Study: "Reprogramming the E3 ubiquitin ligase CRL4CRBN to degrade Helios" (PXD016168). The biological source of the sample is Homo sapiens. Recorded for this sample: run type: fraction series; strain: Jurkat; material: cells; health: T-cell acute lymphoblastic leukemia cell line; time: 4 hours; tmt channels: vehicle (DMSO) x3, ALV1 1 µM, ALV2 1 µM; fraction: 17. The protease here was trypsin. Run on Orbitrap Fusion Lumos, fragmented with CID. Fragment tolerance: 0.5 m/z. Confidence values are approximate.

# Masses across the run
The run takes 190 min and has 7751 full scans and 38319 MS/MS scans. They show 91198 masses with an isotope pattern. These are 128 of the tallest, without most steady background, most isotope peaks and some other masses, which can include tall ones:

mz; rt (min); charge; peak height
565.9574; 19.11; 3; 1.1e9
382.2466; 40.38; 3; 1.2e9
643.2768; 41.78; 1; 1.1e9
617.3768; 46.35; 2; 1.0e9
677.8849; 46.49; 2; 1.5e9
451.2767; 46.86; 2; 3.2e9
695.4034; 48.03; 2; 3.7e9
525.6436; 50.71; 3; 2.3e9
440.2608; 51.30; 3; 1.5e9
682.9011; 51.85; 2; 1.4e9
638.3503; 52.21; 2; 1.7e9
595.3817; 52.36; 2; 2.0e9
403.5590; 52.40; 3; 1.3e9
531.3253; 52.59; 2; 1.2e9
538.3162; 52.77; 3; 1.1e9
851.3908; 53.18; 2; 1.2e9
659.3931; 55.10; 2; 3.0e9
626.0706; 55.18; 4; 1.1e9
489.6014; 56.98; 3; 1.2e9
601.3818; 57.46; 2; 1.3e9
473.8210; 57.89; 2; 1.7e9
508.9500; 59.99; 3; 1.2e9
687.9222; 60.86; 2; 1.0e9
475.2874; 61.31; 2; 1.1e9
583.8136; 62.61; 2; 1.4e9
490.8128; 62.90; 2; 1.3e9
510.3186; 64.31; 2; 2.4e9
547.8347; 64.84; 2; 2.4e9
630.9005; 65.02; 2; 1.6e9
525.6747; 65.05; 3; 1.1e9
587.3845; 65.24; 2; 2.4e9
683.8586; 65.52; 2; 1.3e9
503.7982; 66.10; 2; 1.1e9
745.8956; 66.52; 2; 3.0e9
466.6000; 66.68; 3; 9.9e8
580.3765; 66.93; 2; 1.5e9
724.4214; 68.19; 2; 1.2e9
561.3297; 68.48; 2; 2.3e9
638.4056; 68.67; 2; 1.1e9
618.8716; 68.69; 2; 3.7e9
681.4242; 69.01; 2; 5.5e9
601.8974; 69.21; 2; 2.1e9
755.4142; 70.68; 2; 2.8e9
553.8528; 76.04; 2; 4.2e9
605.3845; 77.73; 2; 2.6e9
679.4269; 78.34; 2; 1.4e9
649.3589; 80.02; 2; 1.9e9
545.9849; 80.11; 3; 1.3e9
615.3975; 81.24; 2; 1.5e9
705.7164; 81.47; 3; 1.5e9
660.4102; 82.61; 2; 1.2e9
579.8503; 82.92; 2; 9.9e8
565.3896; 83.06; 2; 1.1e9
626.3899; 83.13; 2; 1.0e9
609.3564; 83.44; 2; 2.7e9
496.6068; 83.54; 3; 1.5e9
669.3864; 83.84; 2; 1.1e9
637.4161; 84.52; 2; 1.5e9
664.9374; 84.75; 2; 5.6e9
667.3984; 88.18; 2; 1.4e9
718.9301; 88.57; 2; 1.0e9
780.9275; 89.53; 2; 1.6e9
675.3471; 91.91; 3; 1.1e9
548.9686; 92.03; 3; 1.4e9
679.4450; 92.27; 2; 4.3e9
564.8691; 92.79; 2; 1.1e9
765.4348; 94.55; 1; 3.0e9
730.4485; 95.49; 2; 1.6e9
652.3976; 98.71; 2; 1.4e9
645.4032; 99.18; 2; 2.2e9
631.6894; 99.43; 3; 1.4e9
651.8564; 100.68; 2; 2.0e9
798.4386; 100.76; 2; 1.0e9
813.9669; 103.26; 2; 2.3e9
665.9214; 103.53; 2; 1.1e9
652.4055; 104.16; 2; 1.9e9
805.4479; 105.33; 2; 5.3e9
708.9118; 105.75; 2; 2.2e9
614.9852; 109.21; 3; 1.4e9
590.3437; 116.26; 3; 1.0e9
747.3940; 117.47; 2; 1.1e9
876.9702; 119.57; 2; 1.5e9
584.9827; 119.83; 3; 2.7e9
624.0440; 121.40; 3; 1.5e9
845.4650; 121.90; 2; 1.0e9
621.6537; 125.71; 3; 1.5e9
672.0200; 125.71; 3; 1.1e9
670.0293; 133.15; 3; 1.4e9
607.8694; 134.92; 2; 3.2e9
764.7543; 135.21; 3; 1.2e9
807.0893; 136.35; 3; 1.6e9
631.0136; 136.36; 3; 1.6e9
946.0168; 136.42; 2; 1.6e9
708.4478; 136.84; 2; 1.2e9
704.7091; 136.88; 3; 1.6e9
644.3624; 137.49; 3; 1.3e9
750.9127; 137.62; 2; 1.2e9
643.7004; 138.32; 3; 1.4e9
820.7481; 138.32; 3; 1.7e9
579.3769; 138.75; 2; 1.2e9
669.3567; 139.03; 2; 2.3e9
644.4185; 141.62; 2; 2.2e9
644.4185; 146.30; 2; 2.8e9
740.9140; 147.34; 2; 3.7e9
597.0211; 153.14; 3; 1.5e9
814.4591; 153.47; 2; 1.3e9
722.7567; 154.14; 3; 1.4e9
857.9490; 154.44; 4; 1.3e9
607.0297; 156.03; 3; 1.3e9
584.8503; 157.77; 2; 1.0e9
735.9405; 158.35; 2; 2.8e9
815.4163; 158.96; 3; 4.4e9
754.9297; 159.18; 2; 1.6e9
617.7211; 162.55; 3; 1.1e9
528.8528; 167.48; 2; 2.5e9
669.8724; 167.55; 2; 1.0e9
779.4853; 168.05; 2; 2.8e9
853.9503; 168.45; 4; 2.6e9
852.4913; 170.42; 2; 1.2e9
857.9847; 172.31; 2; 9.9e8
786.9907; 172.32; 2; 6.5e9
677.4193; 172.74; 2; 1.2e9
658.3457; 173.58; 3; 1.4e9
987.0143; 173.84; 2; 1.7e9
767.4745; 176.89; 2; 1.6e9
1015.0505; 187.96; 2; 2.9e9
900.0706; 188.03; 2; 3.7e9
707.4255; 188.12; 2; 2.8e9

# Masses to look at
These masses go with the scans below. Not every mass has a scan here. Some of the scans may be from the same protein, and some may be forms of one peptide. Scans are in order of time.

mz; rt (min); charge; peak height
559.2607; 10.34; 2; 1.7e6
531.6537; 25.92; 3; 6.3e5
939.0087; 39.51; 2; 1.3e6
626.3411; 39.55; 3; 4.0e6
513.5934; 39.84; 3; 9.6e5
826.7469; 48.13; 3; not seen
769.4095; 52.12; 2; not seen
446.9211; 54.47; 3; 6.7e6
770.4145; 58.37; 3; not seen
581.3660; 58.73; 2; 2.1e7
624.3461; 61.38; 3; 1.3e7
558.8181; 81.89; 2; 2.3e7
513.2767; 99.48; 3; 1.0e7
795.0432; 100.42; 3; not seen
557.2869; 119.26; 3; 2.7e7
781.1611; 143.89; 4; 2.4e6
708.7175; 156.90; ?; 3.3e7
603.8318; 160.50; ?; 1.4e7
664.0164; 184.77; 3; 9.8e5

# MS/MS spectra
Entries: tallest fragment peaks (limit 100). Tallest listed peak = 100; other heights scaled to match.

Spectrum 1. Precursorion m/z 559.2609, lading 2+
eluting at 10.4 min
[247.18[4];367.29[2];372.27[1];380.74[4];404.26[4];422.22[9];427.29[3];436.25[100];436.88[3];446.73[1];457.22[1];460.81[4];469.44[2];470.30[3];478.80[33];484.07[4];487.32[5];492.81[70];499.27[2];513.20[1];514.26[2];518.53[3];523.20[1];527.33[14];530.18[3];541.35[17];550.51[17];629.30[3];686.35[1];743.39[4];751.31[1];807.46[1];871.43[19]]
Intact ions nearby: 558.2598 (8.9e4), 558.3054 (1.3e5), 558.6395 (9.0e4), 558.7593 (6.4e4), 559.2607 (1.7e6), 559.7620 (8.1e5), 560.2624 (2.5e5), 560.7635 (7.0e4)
Rank 1: [TMT6plex]-HM[Oxidation]DGGQID
Reliability: 0.99
Source protein: RNA-binding protein with serine-rich domain 1 (RNPS1, Q15287)
Peak assignments: [(247.18, "y2"), (367.29, "b1"), (514.26, "b2"), (629.30, "b3"), (686.35, "b4"), (743.39, "b5"), (871.43, "b6"), (436.25, "b6(2+)"), (492.81, "b7(2+)"), (550.51, "parent-18(2+)")]

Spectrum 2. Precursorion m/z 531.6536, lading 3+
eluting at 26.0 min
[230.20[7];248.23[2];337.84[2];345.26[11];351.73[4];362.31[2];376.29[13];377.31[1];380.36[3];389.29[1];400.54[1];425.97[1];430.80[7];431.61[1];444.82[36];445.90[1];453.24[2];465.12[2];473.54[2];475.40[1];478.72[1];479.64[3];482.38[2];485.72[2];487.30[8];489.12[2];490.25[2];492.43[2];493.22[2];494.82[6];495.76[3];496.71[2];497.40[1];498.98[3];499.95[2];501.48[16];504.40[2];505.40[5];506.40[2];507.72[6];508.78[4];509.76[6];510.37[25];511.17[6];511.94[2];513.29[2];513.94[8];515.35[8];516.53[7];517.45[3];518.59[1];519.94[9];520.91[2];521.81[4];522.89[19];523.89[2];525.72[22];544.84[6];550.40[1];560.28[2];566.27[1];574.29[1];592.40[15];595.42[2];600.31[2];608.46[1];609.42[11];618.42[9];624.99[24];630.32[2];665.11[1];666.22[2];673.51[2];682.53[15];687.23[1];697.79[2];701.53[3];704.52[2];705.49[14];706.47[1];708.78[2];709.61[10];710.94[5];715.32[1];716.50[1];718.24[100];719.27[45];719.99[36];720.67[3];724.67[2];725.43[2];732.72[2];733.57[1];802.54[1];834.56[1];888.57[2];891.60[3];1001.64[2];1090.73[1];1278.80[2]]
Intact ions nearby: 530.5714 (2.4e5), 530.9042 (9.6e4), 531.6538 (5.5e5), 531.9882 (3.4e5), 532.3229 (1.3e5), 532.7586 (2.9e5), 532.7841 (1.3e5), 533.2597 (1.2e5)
Rank 1: [TMT6plex]-DK[TMT6plex]GEISEK[TMT6plex]
Reliability: 0.99
Source protein: E3 ubiquitin-protein ligase Mdm2 (MDM2, Q00987)
Peak assignments: [(376.29, "y1"), (505.40, "y2"), (592.40, "y3"), (705.49, "y4"), (891.60, "y6"), (624.99, "y7(2+)"), (345.26, "b1"), (351.73, "b2(2+)"), (380.36, "b3(2+)"), (444.82, "b4(2+)"), (501.48, "b5(2+)"), (544.84, "b6(2+)"), (609.42, "b7(2+)"), (487.30, "y2-18"), (525.72, "parent-18(3+)"), (377.31, "y1 13C"), (506.40, "y2 13C"), (706.47, "y4 13C")]

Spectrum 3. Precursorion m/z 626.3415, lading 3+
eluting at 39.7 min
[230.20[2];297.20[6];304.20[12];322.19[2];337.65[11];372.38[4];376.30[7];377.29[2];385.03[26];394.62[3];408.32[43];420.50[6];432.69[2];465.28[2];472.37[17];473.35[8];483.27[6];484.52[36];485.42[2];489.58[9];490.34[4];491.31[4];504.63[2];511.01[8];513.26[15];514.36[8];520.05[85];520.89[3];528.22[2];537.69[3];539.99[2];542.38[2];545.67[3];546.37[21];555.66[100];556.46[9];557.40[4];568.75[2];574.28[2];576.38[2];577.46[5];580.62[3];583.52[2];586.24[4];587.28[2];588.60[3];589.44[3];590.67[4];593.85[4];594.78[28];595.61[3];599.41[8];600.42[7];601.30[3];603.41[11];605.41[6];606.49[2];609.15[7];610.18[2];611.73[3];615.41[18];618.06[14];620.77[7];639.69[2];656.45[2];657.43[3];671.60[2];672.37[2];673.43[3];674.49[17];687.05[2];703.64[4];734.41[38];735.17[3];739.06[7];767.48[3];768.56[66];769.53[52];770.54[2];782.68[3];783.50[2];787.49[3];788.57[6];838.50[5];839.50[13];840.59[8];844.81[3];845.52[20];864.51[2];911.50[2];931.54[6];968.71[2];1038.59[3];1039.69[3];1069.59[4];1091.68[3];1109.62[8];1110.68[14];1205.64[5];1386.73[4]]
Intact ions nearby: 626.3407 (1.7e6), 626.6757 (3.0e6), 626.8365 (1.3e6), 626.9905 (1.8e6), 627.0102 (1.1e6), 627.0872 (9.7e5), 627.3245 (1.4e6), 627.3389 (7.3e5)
Rank 1: [TMT6plex]-ASPAAPADGAAPAQPSIR
Reliability: 0.99
Source protein: Calmodulin-regulated spectrin-associated protein 3 (CAMSAP3, Q9P1Y5)
Peak assignments: [(472.37, "y4"), (671.60, "y6"), (768.56, "y7"), (385.03, "y7(2+)"), (839.50, "y8"), (577.46, "y12(2+)"), (1038.59, "b10"), (520.05, "b10(2+)"), (1109.62, "b11"), (555.66, "b11(2+)"), (546.37, "b11-18(2+)"), (594.78, "b12-18(2+)"), (599.41, "a5"), (484.52, "y10(2+) or b9(2+)"), (840.59, "y8 13C")]

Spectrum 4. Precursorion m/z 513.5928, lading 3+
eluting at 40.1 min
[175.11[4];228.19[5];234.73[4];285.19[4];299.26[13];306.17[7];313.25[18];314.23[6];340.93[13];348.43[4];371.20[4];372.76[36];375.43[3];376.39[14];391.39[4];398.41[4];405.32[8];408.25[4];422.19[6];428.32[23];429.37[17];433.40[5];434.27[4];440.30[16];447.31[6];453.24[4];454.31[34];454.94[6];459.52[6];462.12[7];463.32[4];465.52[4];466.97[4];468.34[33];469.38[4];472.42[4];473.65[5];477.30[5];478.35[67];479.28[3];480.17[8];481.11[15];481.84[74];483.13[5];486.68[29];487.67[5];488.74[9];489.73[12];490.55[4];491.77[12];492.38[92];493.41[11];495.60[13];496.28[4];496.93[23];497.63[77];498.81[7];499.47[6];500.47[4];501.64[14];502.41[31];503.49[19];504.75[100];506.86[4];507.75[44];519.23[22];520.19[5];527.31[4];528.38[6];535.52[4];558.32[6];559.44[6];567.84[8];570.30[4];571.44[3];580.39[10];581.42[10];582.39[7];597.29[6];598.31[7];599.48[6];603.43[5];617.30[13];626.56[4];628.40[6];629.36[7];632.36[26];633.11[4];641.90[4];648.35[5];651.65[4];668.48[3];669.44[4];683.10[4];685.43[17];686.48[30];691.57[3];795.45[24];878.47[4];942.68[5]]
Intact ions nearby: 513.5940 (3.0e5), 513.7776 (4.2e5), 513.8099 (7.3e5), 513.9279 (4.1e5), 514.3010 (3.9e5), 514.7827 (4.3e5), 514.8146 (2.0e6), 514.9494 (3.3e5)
Rank 1: [TMT6plex]-THEM[Oxidation]YLNVMR
Reliability: 0.99
Source protein: Phosphatidylinositol 3-kinase catalytic subunit type 3 (PIK3C3, Q8NEB9)
Peak assignments: [(175.11, "y1"), (306.17, "y2"), (405.32, "y3"), (519.23, "y4"), (632.36, "y5"), (795.45, "y6"), (468.34, "b2"), (597.29, "b3"), (299.26, "b3(2+)"), (372.76, "b4(2+)"), (454.31, "b5(2+)"), (617.30, "b8(2+)"), (440.30, "a2"), (507.75, "parent-18(3+)"), (469.38, "b2 13C"), (520.19, "y4 13C")]

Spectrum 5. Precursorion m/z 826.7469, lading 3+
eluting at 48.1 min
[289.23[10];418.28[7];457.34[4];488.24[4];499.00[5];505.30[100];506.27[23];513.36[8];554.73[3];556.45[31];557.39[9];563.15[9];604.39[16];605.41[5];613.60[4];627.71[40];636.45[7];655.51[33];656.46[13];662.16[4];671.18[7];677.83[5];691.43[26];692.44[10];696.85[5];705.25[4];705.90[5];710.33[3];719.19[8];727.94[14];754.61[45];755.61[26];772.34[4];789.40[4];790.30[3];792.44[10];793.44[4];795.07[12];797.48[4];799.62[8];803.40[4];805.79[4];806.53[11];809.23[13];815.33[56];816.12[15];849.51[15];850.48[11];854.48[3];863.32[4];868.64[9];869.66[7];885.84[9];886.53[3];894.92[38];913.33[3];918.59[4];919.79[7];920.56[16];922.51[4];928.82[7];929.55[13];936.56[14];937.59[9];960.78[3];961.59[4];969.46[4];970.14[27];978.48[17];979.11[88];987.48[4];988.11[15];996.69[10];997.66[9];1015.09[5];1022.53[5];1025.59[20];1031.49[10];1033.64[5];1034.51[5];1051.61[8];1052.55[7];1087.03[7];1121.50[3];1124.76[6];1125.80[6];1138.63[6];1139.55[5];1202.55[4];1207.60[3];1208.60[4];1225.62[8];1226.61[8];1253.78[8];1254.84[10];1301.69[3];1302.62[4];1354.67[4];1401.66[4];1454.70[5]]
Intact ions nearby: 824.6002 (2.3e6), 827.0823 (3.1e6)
Rank 1: [TMT6plex]-NLVVVNQQESSDSGTSVSENR
Reliability: 0.99
Source protein: E3 ubiquitin-protein ligase Mdm2 (MDM2, Q00987)
Peak assignments: [(289.23, "y2"), (418.28, "y3"), (505.30, "y4"), (604.39, "y5"), (691.43, "y6"), (792.44, "y7"), (849.51, "y8"), (936.56, "y9"), (1051.61, "y10"), (1138.63, "y11"), (1225.62, "y12"), (613.60, "y12(2+)"), (1354.67, "y13"), (677.83, "y13(2+)"), (457.34, "b2"), (556.45, "b3"), (655.51, "b4"), (754.61, "b5"), (868.64, "b6"), (996.69, "b7"), (1124.76, "b8"), (1253.78, "b9"), (627.71, "b9(2+)"), (815.33, "b13(2+)"), (894.92, "b15(2+)"), (1031.49, "b18(2+)"), (488.24, "y4-17"), (918.59, "y9-18"), (1034.51, "y10-17"), (1121.50, "y11-17"), (1207.60, "y12-18"), (1208.60, "y12-17"), (506.27, "y4 13C"), (557.39, "b3 13C"), (605.41, "y5 13C"), (656.46, "b4 13C"), (692.44, "y6 13C"), (755.61, "b5 13C"), (793.44, "y7 13C"), (850.48, "y8 13C"), (937.59, "y9 13C"), (1139.55, "y11 13C"), (1226.61, "y12 13C")]

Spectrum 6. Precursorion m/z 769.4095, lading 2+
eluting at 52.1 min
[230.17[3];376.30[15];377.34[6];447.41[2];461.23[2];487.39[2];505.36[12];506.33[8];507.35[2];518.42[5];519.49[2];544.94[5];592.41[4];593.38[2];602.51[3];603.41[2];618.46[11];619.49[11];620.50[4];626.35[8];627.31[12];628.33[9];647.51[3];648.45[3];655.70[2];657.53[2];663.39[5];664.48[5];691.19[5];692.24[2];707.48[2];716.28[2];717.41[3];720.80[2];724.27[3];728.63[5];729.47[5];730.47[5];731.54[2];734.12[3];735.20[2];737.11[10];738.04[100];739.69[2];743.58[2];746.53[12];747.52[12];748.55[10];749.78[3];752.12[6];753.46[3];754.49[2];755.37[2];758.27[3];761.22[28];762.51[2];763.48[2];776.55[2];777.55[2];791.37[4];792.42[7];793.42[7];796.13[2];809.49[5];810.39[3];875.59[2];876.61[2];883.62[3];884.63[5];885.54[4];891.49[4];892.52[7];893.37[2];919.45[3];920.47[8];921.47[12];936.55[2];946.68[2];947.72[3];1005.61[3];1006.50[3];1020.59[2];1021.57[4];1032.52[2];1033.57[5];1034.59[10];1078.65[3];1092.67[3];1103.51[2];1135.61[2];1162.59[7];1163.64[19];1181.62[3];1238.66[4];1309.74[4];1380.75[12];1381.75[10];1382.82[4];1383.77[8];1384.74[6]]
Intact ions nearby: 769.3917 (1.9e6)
Rank 1: [TMT6plex]-AC[Carbamidomethyl]MAVEEAAK[TMT6plex]
Reliability: 0.90
Alternatives: [TMT6plex]-SWC[Carbamidomethyl]QELEK[TMT6plex] (0.05)
More than one peptide fits the precursor and some of the fragments.
Source protein: Zinc finger SWIM domain-containing protein 8 (ZSWIM8, A7E2V4)
Peak assignments for the first candidate: [(376.30, "y1"), (447.41, "y2"), (518.42, "y3"), (647.51, "y4"), (875.59, "y6"), (946.68, "y7"), (619.49, "y9(2+)"), (461.23, "b2"), (592.41, "b3"), (663.39, "b4"), (762.51, "b5"), (891.49, "b6"), (1020.59, "b7"), (1162.59, "b9"), (761.22, "parent-17(2+)")]

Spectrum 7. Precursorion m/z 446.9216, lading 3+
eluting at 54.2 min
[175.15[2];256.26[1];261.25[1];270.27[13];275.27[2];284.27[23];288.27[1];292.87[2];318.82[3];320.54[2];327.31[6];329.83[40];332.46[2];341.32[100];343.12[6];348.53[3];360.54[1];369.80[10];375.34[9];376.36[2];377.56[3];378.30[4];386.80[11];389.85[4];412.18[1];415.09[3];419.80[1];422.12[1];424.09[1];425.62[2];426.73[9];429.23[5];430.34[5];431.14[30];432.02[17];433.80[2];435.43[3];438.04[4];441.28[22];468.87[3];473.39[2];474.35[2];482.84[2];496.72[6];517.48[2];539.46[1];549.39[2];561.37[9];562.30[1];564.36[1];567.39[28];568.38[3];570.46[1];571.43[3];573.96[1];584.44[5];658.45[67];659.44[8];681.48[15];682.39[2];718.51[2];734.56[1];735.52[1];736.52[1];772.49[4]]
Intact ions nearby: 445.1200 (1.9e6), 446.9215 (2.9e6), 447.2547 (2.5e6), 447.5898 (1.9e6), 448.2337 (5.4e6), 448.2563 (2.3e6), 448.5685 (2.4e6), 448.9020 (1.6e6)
Rank 1: [TMT6plex]-ISHNPWSLR
Reliability: 0.99
Source protein: Inositol hexakisphosphate kinase 1 (IP6K1, Q92551)
Peak assignments: [(175.15, "y1"), (375.34, "y3"), (561.37, "y4"), (658.45, "y5"), (329.83, "y5(2+)"), (772.49, "y6"), (386.80, "y6(2+)"), (430.34, "b2"), (567.39, "b3"), (284.27, "b3(2+)"), (681.48, "b4"), (341.32, "b4(2+)"), (389.85, "b5(2+)"), (482.84, "b6(2+)"), (270.27, "y2-18"), (441.28, "parent-18(3+)"), (376.36, "y3 13C"), (562.30, "y4 13C"), (568.38, "b3 13C"), (659.44, "y5 13C"), (682.39, "b4 13C")]

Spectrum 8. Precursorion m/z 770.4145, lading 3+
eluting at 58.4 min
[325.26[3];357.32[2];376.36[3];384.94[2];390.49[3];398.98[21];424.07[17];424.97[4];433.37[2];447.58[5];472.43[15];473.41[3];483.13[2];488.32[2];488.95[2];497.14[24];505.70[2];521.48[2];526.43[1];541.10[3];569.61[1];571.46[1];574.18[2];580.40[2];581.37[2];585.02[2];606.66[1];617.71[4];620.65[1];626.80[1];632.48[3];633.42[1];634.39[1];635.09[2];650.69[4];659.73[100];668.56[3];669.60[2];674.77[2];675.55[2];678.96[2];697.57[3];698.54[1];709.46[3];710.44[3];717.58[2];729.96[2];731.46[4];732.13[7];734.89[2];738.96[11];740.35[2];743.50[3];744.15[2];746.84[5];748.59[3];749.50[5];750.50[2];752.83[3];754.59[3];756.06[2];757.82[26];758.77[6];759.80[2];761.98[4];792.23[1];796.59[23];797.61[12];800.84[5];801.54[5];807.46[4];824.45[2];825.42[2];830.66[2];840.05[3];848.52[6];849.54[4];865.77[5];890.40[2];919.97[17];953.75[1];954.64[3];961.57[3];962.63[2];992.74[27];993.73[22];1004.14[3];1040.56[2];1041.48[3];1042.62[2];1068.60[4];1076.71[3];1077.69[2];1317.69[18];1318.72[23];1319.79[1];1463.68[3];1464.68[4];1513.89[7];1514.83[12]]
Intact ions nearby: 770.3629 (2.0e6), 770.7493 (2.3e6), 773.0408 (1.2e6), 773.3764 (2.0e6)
Rank 1: NK[TMT6plex]PQVPVPGSDISETQVER
Reliability: 0.99
Source protein: PIN2/TERF1-interacting telomerase inhibitor 1 (PINX1, Q96BK5)
Peak assignments: [(632.48, "y5"), (848.52, "y7"), (961.57, "y8"), (1076.71, "y9"), (1317.69, "y12"), (659.73, "y12(2+)"), (1513.89, "y14"), (757.82, "y14(2+)"), (472.43, "b2"), (697.57, "b4"), (796.59, "b5"), (398.98, "b5(2+)"), (992.74, "b7"), (497.14, "b7(2+)"), (731.46, "b12(2+)"), (743.50, "y6-18"), (473.41, "b2 13C"), (633.42, "y5 13C"), (698.54, "b4 13C"), (797.61, "b5 13C"), (849.54, "y7 13C"), (962.63, "y8 13C"), (1077.69, "y9 13C")]

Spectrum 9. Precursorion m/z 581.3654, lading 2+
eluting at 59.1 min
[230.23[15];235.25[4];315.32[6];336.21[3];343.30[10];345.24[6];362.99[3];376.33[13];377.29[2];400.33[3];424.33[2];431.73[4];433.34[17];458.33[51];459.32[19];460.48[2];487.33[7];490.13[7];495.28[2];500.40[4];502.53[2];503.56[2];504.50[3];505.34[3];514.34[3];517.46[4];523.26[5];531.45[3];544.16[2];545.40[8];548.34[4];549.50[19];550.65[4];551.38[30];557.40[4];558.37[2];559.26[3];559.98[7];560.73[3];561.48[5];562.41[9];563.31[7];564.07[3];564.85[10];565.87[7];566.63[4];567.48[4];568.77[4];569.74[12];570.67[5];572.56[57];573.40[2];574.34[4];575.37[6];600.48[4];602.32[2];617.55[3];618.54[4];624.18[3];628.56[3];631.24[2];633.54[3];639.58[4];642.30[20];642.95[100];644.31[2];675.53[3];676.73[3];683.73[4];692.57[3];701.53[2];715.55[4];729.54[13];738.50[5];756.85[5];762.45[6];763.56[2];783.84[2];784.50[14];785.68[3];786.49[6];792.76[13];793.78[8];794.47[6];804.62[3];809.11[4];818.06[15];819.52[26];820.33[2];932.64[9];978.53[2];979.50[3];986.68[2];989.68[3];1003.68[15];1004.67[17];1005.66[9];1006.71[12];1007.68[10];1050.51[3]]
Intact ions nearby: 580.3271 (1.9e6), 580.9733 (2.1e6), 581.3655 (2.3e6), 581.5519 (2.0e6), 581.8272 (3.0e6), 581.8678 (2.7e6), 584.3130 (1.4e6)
Rank 1: [TMT6plex]-IGSLEGK[TMT6plex]
Reliability: 0.99
Source protein: Phosphatidylinositol 3-kinase catalytic subunit type 3 (PIK3C3, Q8NEB9)
Peak assignments: [(376.33, "y1"), (433.34, "y2"), (562.41, "y3"), (675.53, "y4"), (762.45, "y5"), (819.52, "y6"), (343.30, "b1"), (400.33, "b2"), (487.33, "b3"), (600.48, "b4"), (729.54, "b5"), (786.49, "b6"), (545.40, "y3-17"), (315.32, "a1"), (572.56, "parent-18(2+)"), (377.29, "y1 13C"), (763.56, "y5 13C"), (820.33, "y6 13C")]

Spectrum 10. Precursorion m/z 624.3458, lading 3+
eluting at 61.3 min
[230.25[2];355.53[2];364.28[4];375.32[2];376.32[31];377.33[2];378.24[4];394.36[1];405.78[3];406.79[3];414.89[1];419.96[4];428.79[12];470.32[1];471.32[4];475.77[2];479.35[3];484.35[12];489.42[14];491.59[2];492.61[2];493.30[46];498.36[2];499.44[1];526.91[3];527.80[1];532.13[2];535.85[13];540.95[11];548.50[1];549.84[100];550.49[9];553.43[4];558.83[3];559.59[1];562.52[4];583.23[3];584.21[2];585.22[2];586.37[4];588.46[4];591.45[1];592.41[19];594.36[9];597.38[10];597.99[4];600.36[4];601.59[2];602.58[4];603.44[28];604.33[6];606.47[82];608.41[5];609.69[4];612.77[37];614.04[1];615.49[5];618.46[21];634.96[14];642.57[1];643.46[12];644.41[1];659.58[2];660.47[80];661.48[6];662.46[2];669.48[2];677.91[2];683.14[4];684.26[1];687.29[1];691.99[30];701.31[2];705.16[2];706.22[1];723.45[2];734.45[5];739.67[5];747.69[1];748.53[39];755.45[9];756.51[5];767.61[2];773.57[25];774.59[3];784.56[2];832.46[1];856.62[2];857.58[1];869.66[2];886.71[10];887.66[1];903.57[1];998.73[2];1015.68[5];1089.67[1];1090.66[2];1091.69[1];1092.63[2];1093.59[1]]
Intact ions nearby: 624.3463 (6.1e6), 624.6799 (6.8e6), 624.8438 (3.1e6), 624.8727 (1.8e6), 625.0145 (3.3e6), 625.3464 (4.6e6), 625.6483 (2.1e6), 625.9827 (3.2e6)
Rank 1: [TMT6plex]-C[Carbamidomethyl]NNHTELLGNLK[TMT6plex]
Reliability: 0.99
Source protein: BBSome complex member BBS2 (BBS2, Q9BXC9)
Peak assignments: [(376.32, "y1"), (489.42, "y2"), (603.44, "y3"), (660.47, "y4"), (773.57, "y5"), (886.71, "y6"), (1015.68, "y7"), (558.83, "y8(2+)"), (755.45, "b4"), (428.79, "b5(2+)"), (493.30, "b6(2+)"), (549.84, "b7(2+)"), (606.47, "b8(2+)"), (634.96, "b9(2+)"), (691.99, "b10(2+)"), (748.53, "b11(2+)"), (643.46, "y4-17"), (600.36, "b3-18"), (484.35, "b6-18(2+)"), (540.95, "b7-18(2+)"), (597.38, "b8-18(2+)"), (377.33, "y1 13C"), (604.33, "y3 13C"), (644.41, "y4-17 13C"), (661.48, "y4 13C"), (774.59, "y5 13C"), (887.66, "y6 13C")]

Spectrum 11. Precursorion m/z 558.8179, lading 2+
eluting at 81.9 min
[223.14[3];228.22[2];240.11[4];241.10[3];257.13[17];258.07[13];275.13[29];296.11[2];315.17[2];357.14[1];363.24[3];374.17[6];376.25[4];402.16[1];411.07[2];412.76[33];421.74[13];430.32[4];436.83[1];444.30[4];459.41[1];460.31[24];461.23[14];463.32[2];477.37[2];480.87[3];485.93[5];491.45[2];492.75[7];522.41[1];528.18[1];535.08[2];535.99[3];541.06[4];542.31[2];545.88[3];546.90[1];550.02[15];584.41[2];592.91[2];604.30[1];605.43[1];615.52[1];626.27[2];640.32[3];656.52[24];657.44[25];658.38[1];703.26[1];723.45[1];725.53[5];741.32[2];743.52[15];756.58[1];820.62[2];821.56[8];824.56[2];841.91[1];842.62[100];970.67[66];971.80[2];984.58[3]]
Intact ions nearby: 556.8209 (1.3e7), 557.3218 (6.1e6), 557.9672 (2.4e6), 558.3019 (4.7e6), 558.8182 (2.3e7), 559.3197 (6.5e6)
Rank 1: [TMT6plex]-MVPVSVQQ
Reliability: 0.99
Source protein: Programmed cell death 6-interacting protein (PDCD6IP, Q8WUM4)
Peak assignments: [(275.13, "y2"), (374.17, "y3"), (657.44, "y6"), (460.31, "b2"), (656.52, "b4"), (743.52, "b5"), (842.62, "b6"), (970.67, "b7"), (257.13, "y2-18"), (444.30, "y4-17"), (640.32, "y6-17"), (725.53, "b5-18"), (550.02, "parent-18(2+)"), (658.38, "y6 13C"), (971.80, "b7 13C")]

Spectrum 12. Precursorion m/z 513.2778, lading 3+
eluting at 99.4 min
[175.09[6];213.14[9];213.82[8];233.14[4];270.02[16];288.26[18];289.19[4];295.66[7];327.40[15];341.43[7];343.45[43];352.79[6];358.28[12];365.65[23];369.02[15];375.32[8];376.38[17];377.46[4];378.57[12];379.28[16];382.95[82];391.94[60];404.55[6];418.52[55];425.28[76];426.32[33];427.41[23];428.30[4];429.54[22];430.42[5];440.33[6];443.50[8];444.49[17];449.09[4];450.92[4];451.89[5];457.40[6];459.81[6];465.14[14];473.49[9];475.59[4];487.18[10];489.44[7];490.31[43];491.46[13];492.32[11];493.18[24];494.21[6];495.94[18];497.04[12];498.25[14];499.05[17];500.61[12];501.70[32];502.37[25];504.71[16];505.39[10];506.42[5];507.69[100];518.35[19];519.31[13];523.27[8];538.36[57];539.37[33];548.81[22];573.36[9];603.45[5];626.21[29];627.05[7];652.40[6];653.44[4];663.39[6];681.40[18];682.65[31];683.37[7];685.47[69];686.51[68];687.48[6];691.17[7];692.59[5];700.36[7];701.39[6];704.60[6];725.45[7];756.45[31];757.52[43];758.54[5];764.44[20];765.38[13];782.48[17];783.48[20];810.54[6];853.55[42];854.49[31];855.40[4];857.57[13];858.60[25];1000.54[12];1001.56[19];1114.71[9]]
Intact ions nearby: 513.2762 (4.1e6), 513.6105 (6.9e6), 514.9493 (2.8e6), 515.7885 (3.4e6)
Rank 1: [TMT6plex]-QC[Carbamidomethyl]YTAFLHLR
Reliability: 0.99
Source protein: Phosphatidylinositol 3-kinase catalytic subunit type 3 (PIK3C3, Q8NEB9)
Peak assignments: [(175.09, "y1"), (288.26, "y2"), (425.28, "y3"), (213.14, "y3(2+)"), (538.36, "y4"), (685.47, "y5"), (343.45, "y5(2+)"), (756.45, "y6"), (857.57, "y7"), (429.54, "y7(2+)"), (358.28, "b1"), (518.35, "b2"), (681.40, "b3"), (782.48, "b4"), (853.55, "b5"), (1000.54, "b6"), (682.65, "b9(2+)"), (663.39, "b3-18"), (764.44, "b4-18"), (418.52, "b5-18(2+)"), (490.31, "a2"), (507.69, "parent-18(3+)")]

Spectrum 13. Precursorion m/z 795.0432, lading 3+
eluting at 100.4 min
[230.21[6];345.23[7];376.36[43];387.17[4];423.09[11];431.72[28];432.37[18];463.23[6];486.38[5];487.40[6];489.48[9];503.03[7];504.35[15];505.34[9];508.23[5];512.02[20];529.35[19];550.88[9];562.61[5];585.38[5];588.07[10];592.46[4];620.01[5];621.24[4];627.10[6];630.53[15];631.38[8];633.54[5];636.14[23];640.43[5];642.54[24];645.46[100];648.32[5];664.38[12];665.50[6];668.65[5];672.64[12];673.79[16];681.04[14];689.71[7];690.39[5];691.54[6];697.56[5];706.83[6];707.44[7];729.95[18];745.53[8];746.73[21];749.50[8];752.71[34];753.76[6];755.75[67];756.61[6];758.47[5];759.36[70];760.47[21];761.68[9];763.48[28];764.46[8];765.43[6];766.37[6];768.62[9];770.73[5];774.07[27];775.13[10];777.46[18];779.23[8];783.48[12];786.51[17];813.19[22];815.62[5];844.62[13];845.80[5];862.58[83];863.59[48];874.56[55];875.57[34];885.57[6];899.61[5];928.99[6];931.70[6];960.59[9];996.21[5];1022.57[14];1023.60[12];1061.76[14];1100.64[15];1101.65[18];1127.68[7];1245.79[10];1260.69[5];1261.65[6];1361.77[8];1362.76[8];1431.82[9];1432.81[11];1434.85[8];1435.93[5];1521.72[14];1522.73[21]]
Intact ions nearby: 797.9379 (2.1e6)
Rank 1: [TMT6plex]-DFGPIDPEC[Carbamidomethyl]TC[Carbamidomethyl]PTC[Carbamidomethyl]QK[TMT6plex]
Reliability: 0.99
Source protein: Queuine tRNA-ribosyltransferase catalytic subunit 1 (QTRT1, Q9BXR0)
Peak assignments: [(376.36, "y1"), (504.35, "y2"), (664.38, "y3"), (862.58, "y5"), (431.72, "y5(2+)"), (1022.57, "y6"), (512.02, "y6(2+)"), (642.54, "y8(2+)"), (706.83, "y9(2+)"), (755.75, "y10(2+)"), (813.19, "y11(2+)"), (345.23, "b1"), (759.36, "b5"), (874.56, "b6"), (1100.64, "b8"), (550.88, "b8(2+)"), (1260.69, "b9"), (1361.77, "b10"), (1521.72, "b11"), (487.40, "y2-17"), (844.62, "y5-18"), (672.64, "b10-18(2+)"), (752.71, "b11-18(2+)"), (665.50, "y3 13C"), (760.47, "b5 13C"), (845.80, "y5-18 13C"), (863.59, "y5 13C"), (875.57, "b6 13C"), (1362.76, "b10 13C")]

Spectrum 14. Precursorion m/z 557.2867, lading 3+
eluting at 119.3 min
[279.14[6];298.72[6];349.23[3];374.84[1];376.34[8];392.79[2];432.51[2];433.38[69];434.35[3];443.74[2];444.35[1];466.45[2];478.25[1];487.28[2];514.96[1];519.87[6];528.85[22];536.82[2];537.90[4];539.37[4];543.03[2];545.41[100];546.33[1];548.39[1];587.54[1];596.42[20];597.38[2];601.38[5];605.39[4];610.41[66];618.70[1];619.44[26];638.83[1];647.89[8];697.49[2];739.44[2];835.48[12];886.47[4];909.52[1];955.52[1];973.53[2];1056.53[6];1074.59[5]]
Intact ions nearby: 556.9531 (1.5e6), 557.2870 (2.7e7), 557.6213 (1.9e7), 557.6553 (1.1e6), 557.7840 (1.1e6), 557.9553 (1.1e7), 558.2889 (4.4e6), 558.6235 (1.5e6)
Rank 1: DHIMEIFSTYGK[TMT6plex]
Reliability: 0.99
Source protein: RNA-binding protein with serine-rich domain 1 (RNPS1, Q15287)
Peak assignments: [(376.34, "y1"), (433.38, "y2"), (596.42, "y3"), (298.72, "y3(2+)"), (392.79, "y5(2+)"), (466.45, "y6(2+)"), (739.44, "b6"), (886.47, "b7"), (973.53, "b8"), (487.28, "b8(2+)"), (1074.59, "b9"), (537.90, "b9(2+)"), (619.44, "b10(2+)"), (647.89, "b11(2+)"), (1056.53, "b9-18"), (528.85, "b9-18(2+)"), (610.41, "b10-18(2+)"), (434.35, "y2 13C"), (597.38, "y3 13C")]

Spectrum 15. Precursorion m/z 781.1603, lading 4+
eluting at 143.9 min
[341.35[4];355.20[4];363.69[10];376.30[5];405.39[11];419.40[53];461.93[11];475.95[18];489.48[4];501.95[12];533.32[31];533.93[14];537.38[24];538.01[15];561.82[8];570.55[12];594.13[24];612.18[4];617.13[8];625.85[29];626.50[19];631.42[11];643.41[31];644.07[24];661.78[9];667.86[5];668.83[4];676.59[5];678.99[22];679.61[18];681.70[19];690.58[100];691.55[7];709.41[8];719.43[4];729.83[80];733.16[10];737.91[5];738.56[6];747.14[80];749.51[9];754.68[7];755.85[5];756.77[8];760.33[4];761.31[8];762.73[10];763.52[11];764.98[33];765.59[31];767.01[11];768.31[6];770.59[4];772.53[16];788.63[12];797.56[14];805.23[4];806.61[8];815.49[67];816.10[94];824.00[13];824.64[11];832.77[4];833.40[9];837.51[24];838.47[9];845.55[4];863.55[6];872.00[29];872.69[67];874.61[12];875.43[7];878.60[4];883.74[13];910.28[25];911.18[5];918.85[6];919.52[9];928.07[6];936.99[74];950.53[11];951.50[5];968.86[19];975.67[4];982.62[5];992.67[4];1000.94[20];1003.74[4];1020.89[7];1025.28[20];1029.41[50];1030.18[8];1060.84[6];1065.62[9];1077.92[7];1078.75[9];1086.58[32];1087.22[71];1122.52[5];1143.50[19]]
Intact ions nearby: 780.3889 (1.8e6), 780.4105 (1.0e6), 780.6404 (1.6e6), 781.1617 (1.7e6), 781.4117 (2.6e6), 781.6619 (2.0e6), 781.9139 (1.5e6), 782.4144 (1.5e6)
Rank 1: [TMT6plex]-HMD[Dehydrated]GGQIDGQEITATAVLAPWPRPPPR
Reliability: 0.80
Source protein: RNA-binding protein with serine-rich domain 1 (RNPS1, Q15287), if the peptide is right
Peak assignments: [(719.43, "y6"), (501.95, "y8(2+)"), (537.38, "y9(2+)"), (643.41, "y11(2+)"), (678.99, "y12(2+)"), (729.83, "y13(2+)"), (764.98, "y14(2+)"), (815.49, "y15(2+)"), (872.00, "y16(2+)"), (936.99, "y17(2+)"), (1000.94, "y18(2+)"), (1029.41, "y19(2+)"), (1086.58, "y20(2+)"), (1143.50, "y21(2+)"), (709.41, "b5"), (837.51, "b6"), (419.40, "b6(2+)"), (950.53, "b7"), (475.95, "b7(2+)"), (1065.62, "b8"), (533.32, "b8(2+)"), (1122.52, "b9"), (625.85, "b10(2+)"), (690.58, "b11(2+)"), (747.14, "b12(2+)"), (797.56, "b13(2+)"), (833.40, "b14(2+)"), (883.74, "b15(2+)"), (968.86, "b17(2+)"), (1025.28, "b18(2+)"), (874.61, "b15-18(2+)"), (838.47, "b6 13C"), (951.50, "b7 13C")]

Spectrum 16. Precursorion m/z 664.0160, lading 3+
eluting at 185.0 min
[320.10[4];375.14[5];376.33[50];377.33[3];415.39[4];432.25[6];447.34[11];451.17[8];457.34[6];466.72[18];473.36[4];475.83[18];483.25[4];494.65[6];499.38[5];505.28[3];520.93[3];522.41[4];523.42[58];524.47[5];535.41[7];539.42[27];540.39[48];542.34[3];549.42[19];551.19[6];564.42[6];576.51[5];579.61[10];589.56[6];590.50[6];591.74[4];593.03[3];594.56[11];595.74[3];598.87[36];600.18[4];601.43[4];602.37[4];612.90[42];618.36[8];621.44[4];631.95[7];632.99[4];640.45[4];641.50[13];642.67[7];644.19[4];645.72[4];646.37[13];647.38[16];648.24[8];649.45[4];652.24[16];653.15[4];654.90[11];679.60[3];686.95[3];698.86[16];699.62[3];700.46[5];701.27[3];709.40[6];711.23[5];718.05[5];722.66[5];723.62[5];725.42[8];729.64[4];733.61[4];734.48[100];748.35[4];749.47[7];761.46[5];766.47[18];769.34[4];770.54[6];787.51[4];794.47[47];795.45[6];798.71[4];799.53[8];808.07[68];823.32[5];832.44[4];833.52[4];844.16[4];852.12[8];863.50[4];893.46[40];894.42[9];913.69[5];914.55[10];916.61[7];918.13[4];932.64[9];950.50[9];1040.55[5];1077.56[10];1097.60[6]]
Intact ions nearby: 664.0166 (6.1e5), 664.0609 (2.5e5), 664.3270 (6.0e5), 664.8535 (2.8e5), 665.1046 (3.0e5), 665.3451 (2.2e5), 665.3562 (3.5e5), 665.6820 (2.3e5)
Rank 1: [TMT6plex]-LAN[Deamidated]QAADYFGDAFK[TMT6plex]
Reliability: 0.60
Alternatives: [TMT6plex]-LANQ[Deamidated]AADYFGDAFK[TMT6plex] (0.25)
The peaks do not settle the modification site.
Source protein: Programmed cell death 6-interacting protein (PDCD6IP, Q8WUM4), if the peptide is right
Peak assignments for the first candidate: [(376.33, "y1"), (523.42, "y2"), (594.56, "y3"), (709.40, "y4"), (766.47, "y5"), (799.53, "b6"), (914.55, "b7"), (1077.56, "b8"), (612.90, "b9(2+)"), (641.50, "b10(2+)"), (698.86, "b11(2+)"), (734.48, "b12(2+)"), (808.07, "b13(2+)"), (640.45, "b4-17"), (377.33, "y1 13C"), (524.47, "y2 13C"), (595.74, "y3 13C")]

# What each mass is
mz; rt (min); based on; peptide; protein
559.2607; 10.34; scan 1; [TMT6plex]-HM[Oxidation]DGGQID; RNPS1
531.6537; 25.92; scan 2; [TMT6plex]-DK[TMT6plex]GEISEK[TMT6plex]; MDM2
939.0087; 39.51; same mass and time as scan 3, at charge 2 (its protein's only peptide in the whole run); [TMT6plex]-ASPAAPADGAAPAQPSIR; CAMSAP3 (rests on one peptide)
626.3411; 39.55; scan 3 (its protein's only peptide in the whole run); [TMT6plex]-ASPAAPADGAAPAQPSIR; CAMSAP3 (rests on one peptide)
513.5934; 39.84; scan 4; [TMT6plex]-THEM[Oxidation]YLNVMR; PIK3C3
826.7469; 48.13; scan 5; [TMT6plex]-NLVVVNQQESSDSGTSVSENR; MDM2
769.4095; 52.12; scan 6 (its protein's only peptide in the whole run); [TMT6plex]-AC[Carbamidomethyl]MAVEEAAK[TMT6plex]; ZSWIM8 (rests on one peptide)
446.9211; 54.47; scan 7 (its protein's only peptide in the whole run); [TMT6plex]-ISHNPWSLR; IP6K1 (rests on one peptide)
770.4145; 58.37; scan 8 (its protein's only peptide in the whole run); NK[TMT6plex]PQVPVPGSDISETQVER; PINX1 (rests on one peptide)
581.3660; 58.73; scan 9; [TMT6plex]-IGSLEGK[TMT6plex]; PIK3C3
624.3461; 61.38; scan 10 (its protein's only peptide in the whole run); [TMT6plex]-C[Carbamidomethyl]NNHTELLGNLK[TMT6plex]; BBS2 (rests on one peptide)
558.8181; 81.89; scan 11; [TMT6plex]-MVPVSVQQ; PDCD6IP
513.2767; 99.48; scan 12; [TMT6plex]-QC[Carbamidomethyl]YTAFLHLR; PIK3C3
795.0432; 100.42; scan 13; [TMT6plex]-DFGPIDPEC[Carbamidomethyl]TC[Carbamidomethyl]PTC[Carbamidomethyl]QK[TMT6plex]; QTRT1
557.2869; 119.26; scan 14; DHIMEIFSTYGK[TMT6plex]; RNPS1
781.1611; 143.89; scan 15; [TMT6plex]-HMD[Dehydrated]GGQIDGQEITATAVLAPWPRPPPR (uncertain); RNPS1, if the peptide is right
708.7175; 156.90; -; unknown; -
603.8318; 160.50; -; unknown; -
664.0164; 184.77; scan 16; [TMT6plex]-LAN[Deamidated]QAADYFGDAFK[TMT6plex] (uncertain); PDCD6IP, if the peptide is right

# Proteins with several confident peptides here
- Scans 1 and 14: 2 peptides of RNA-binding protein with serine-rich domain 1 (RNPS1, Q15287). These scans cover residues 175-186 and 222-229 of its 305 residues. Scan 15 may belong here too.
- Scans 2 and 5: 2 peptides of E3 ubiquitin-protein ligase Mdm2 (MDM2, Q00987). These scans cover residues 106-126 and 337-344 of its 491 residues.
- Scans 4, 9 and 12: 3 peptides of Phosphatidylinositol 3-kinase catalytic subunit type 3 (PIK3C3, Q8NEB9). These scans cover residues 23-29, 513-522 and 801-810 of its 887 residues.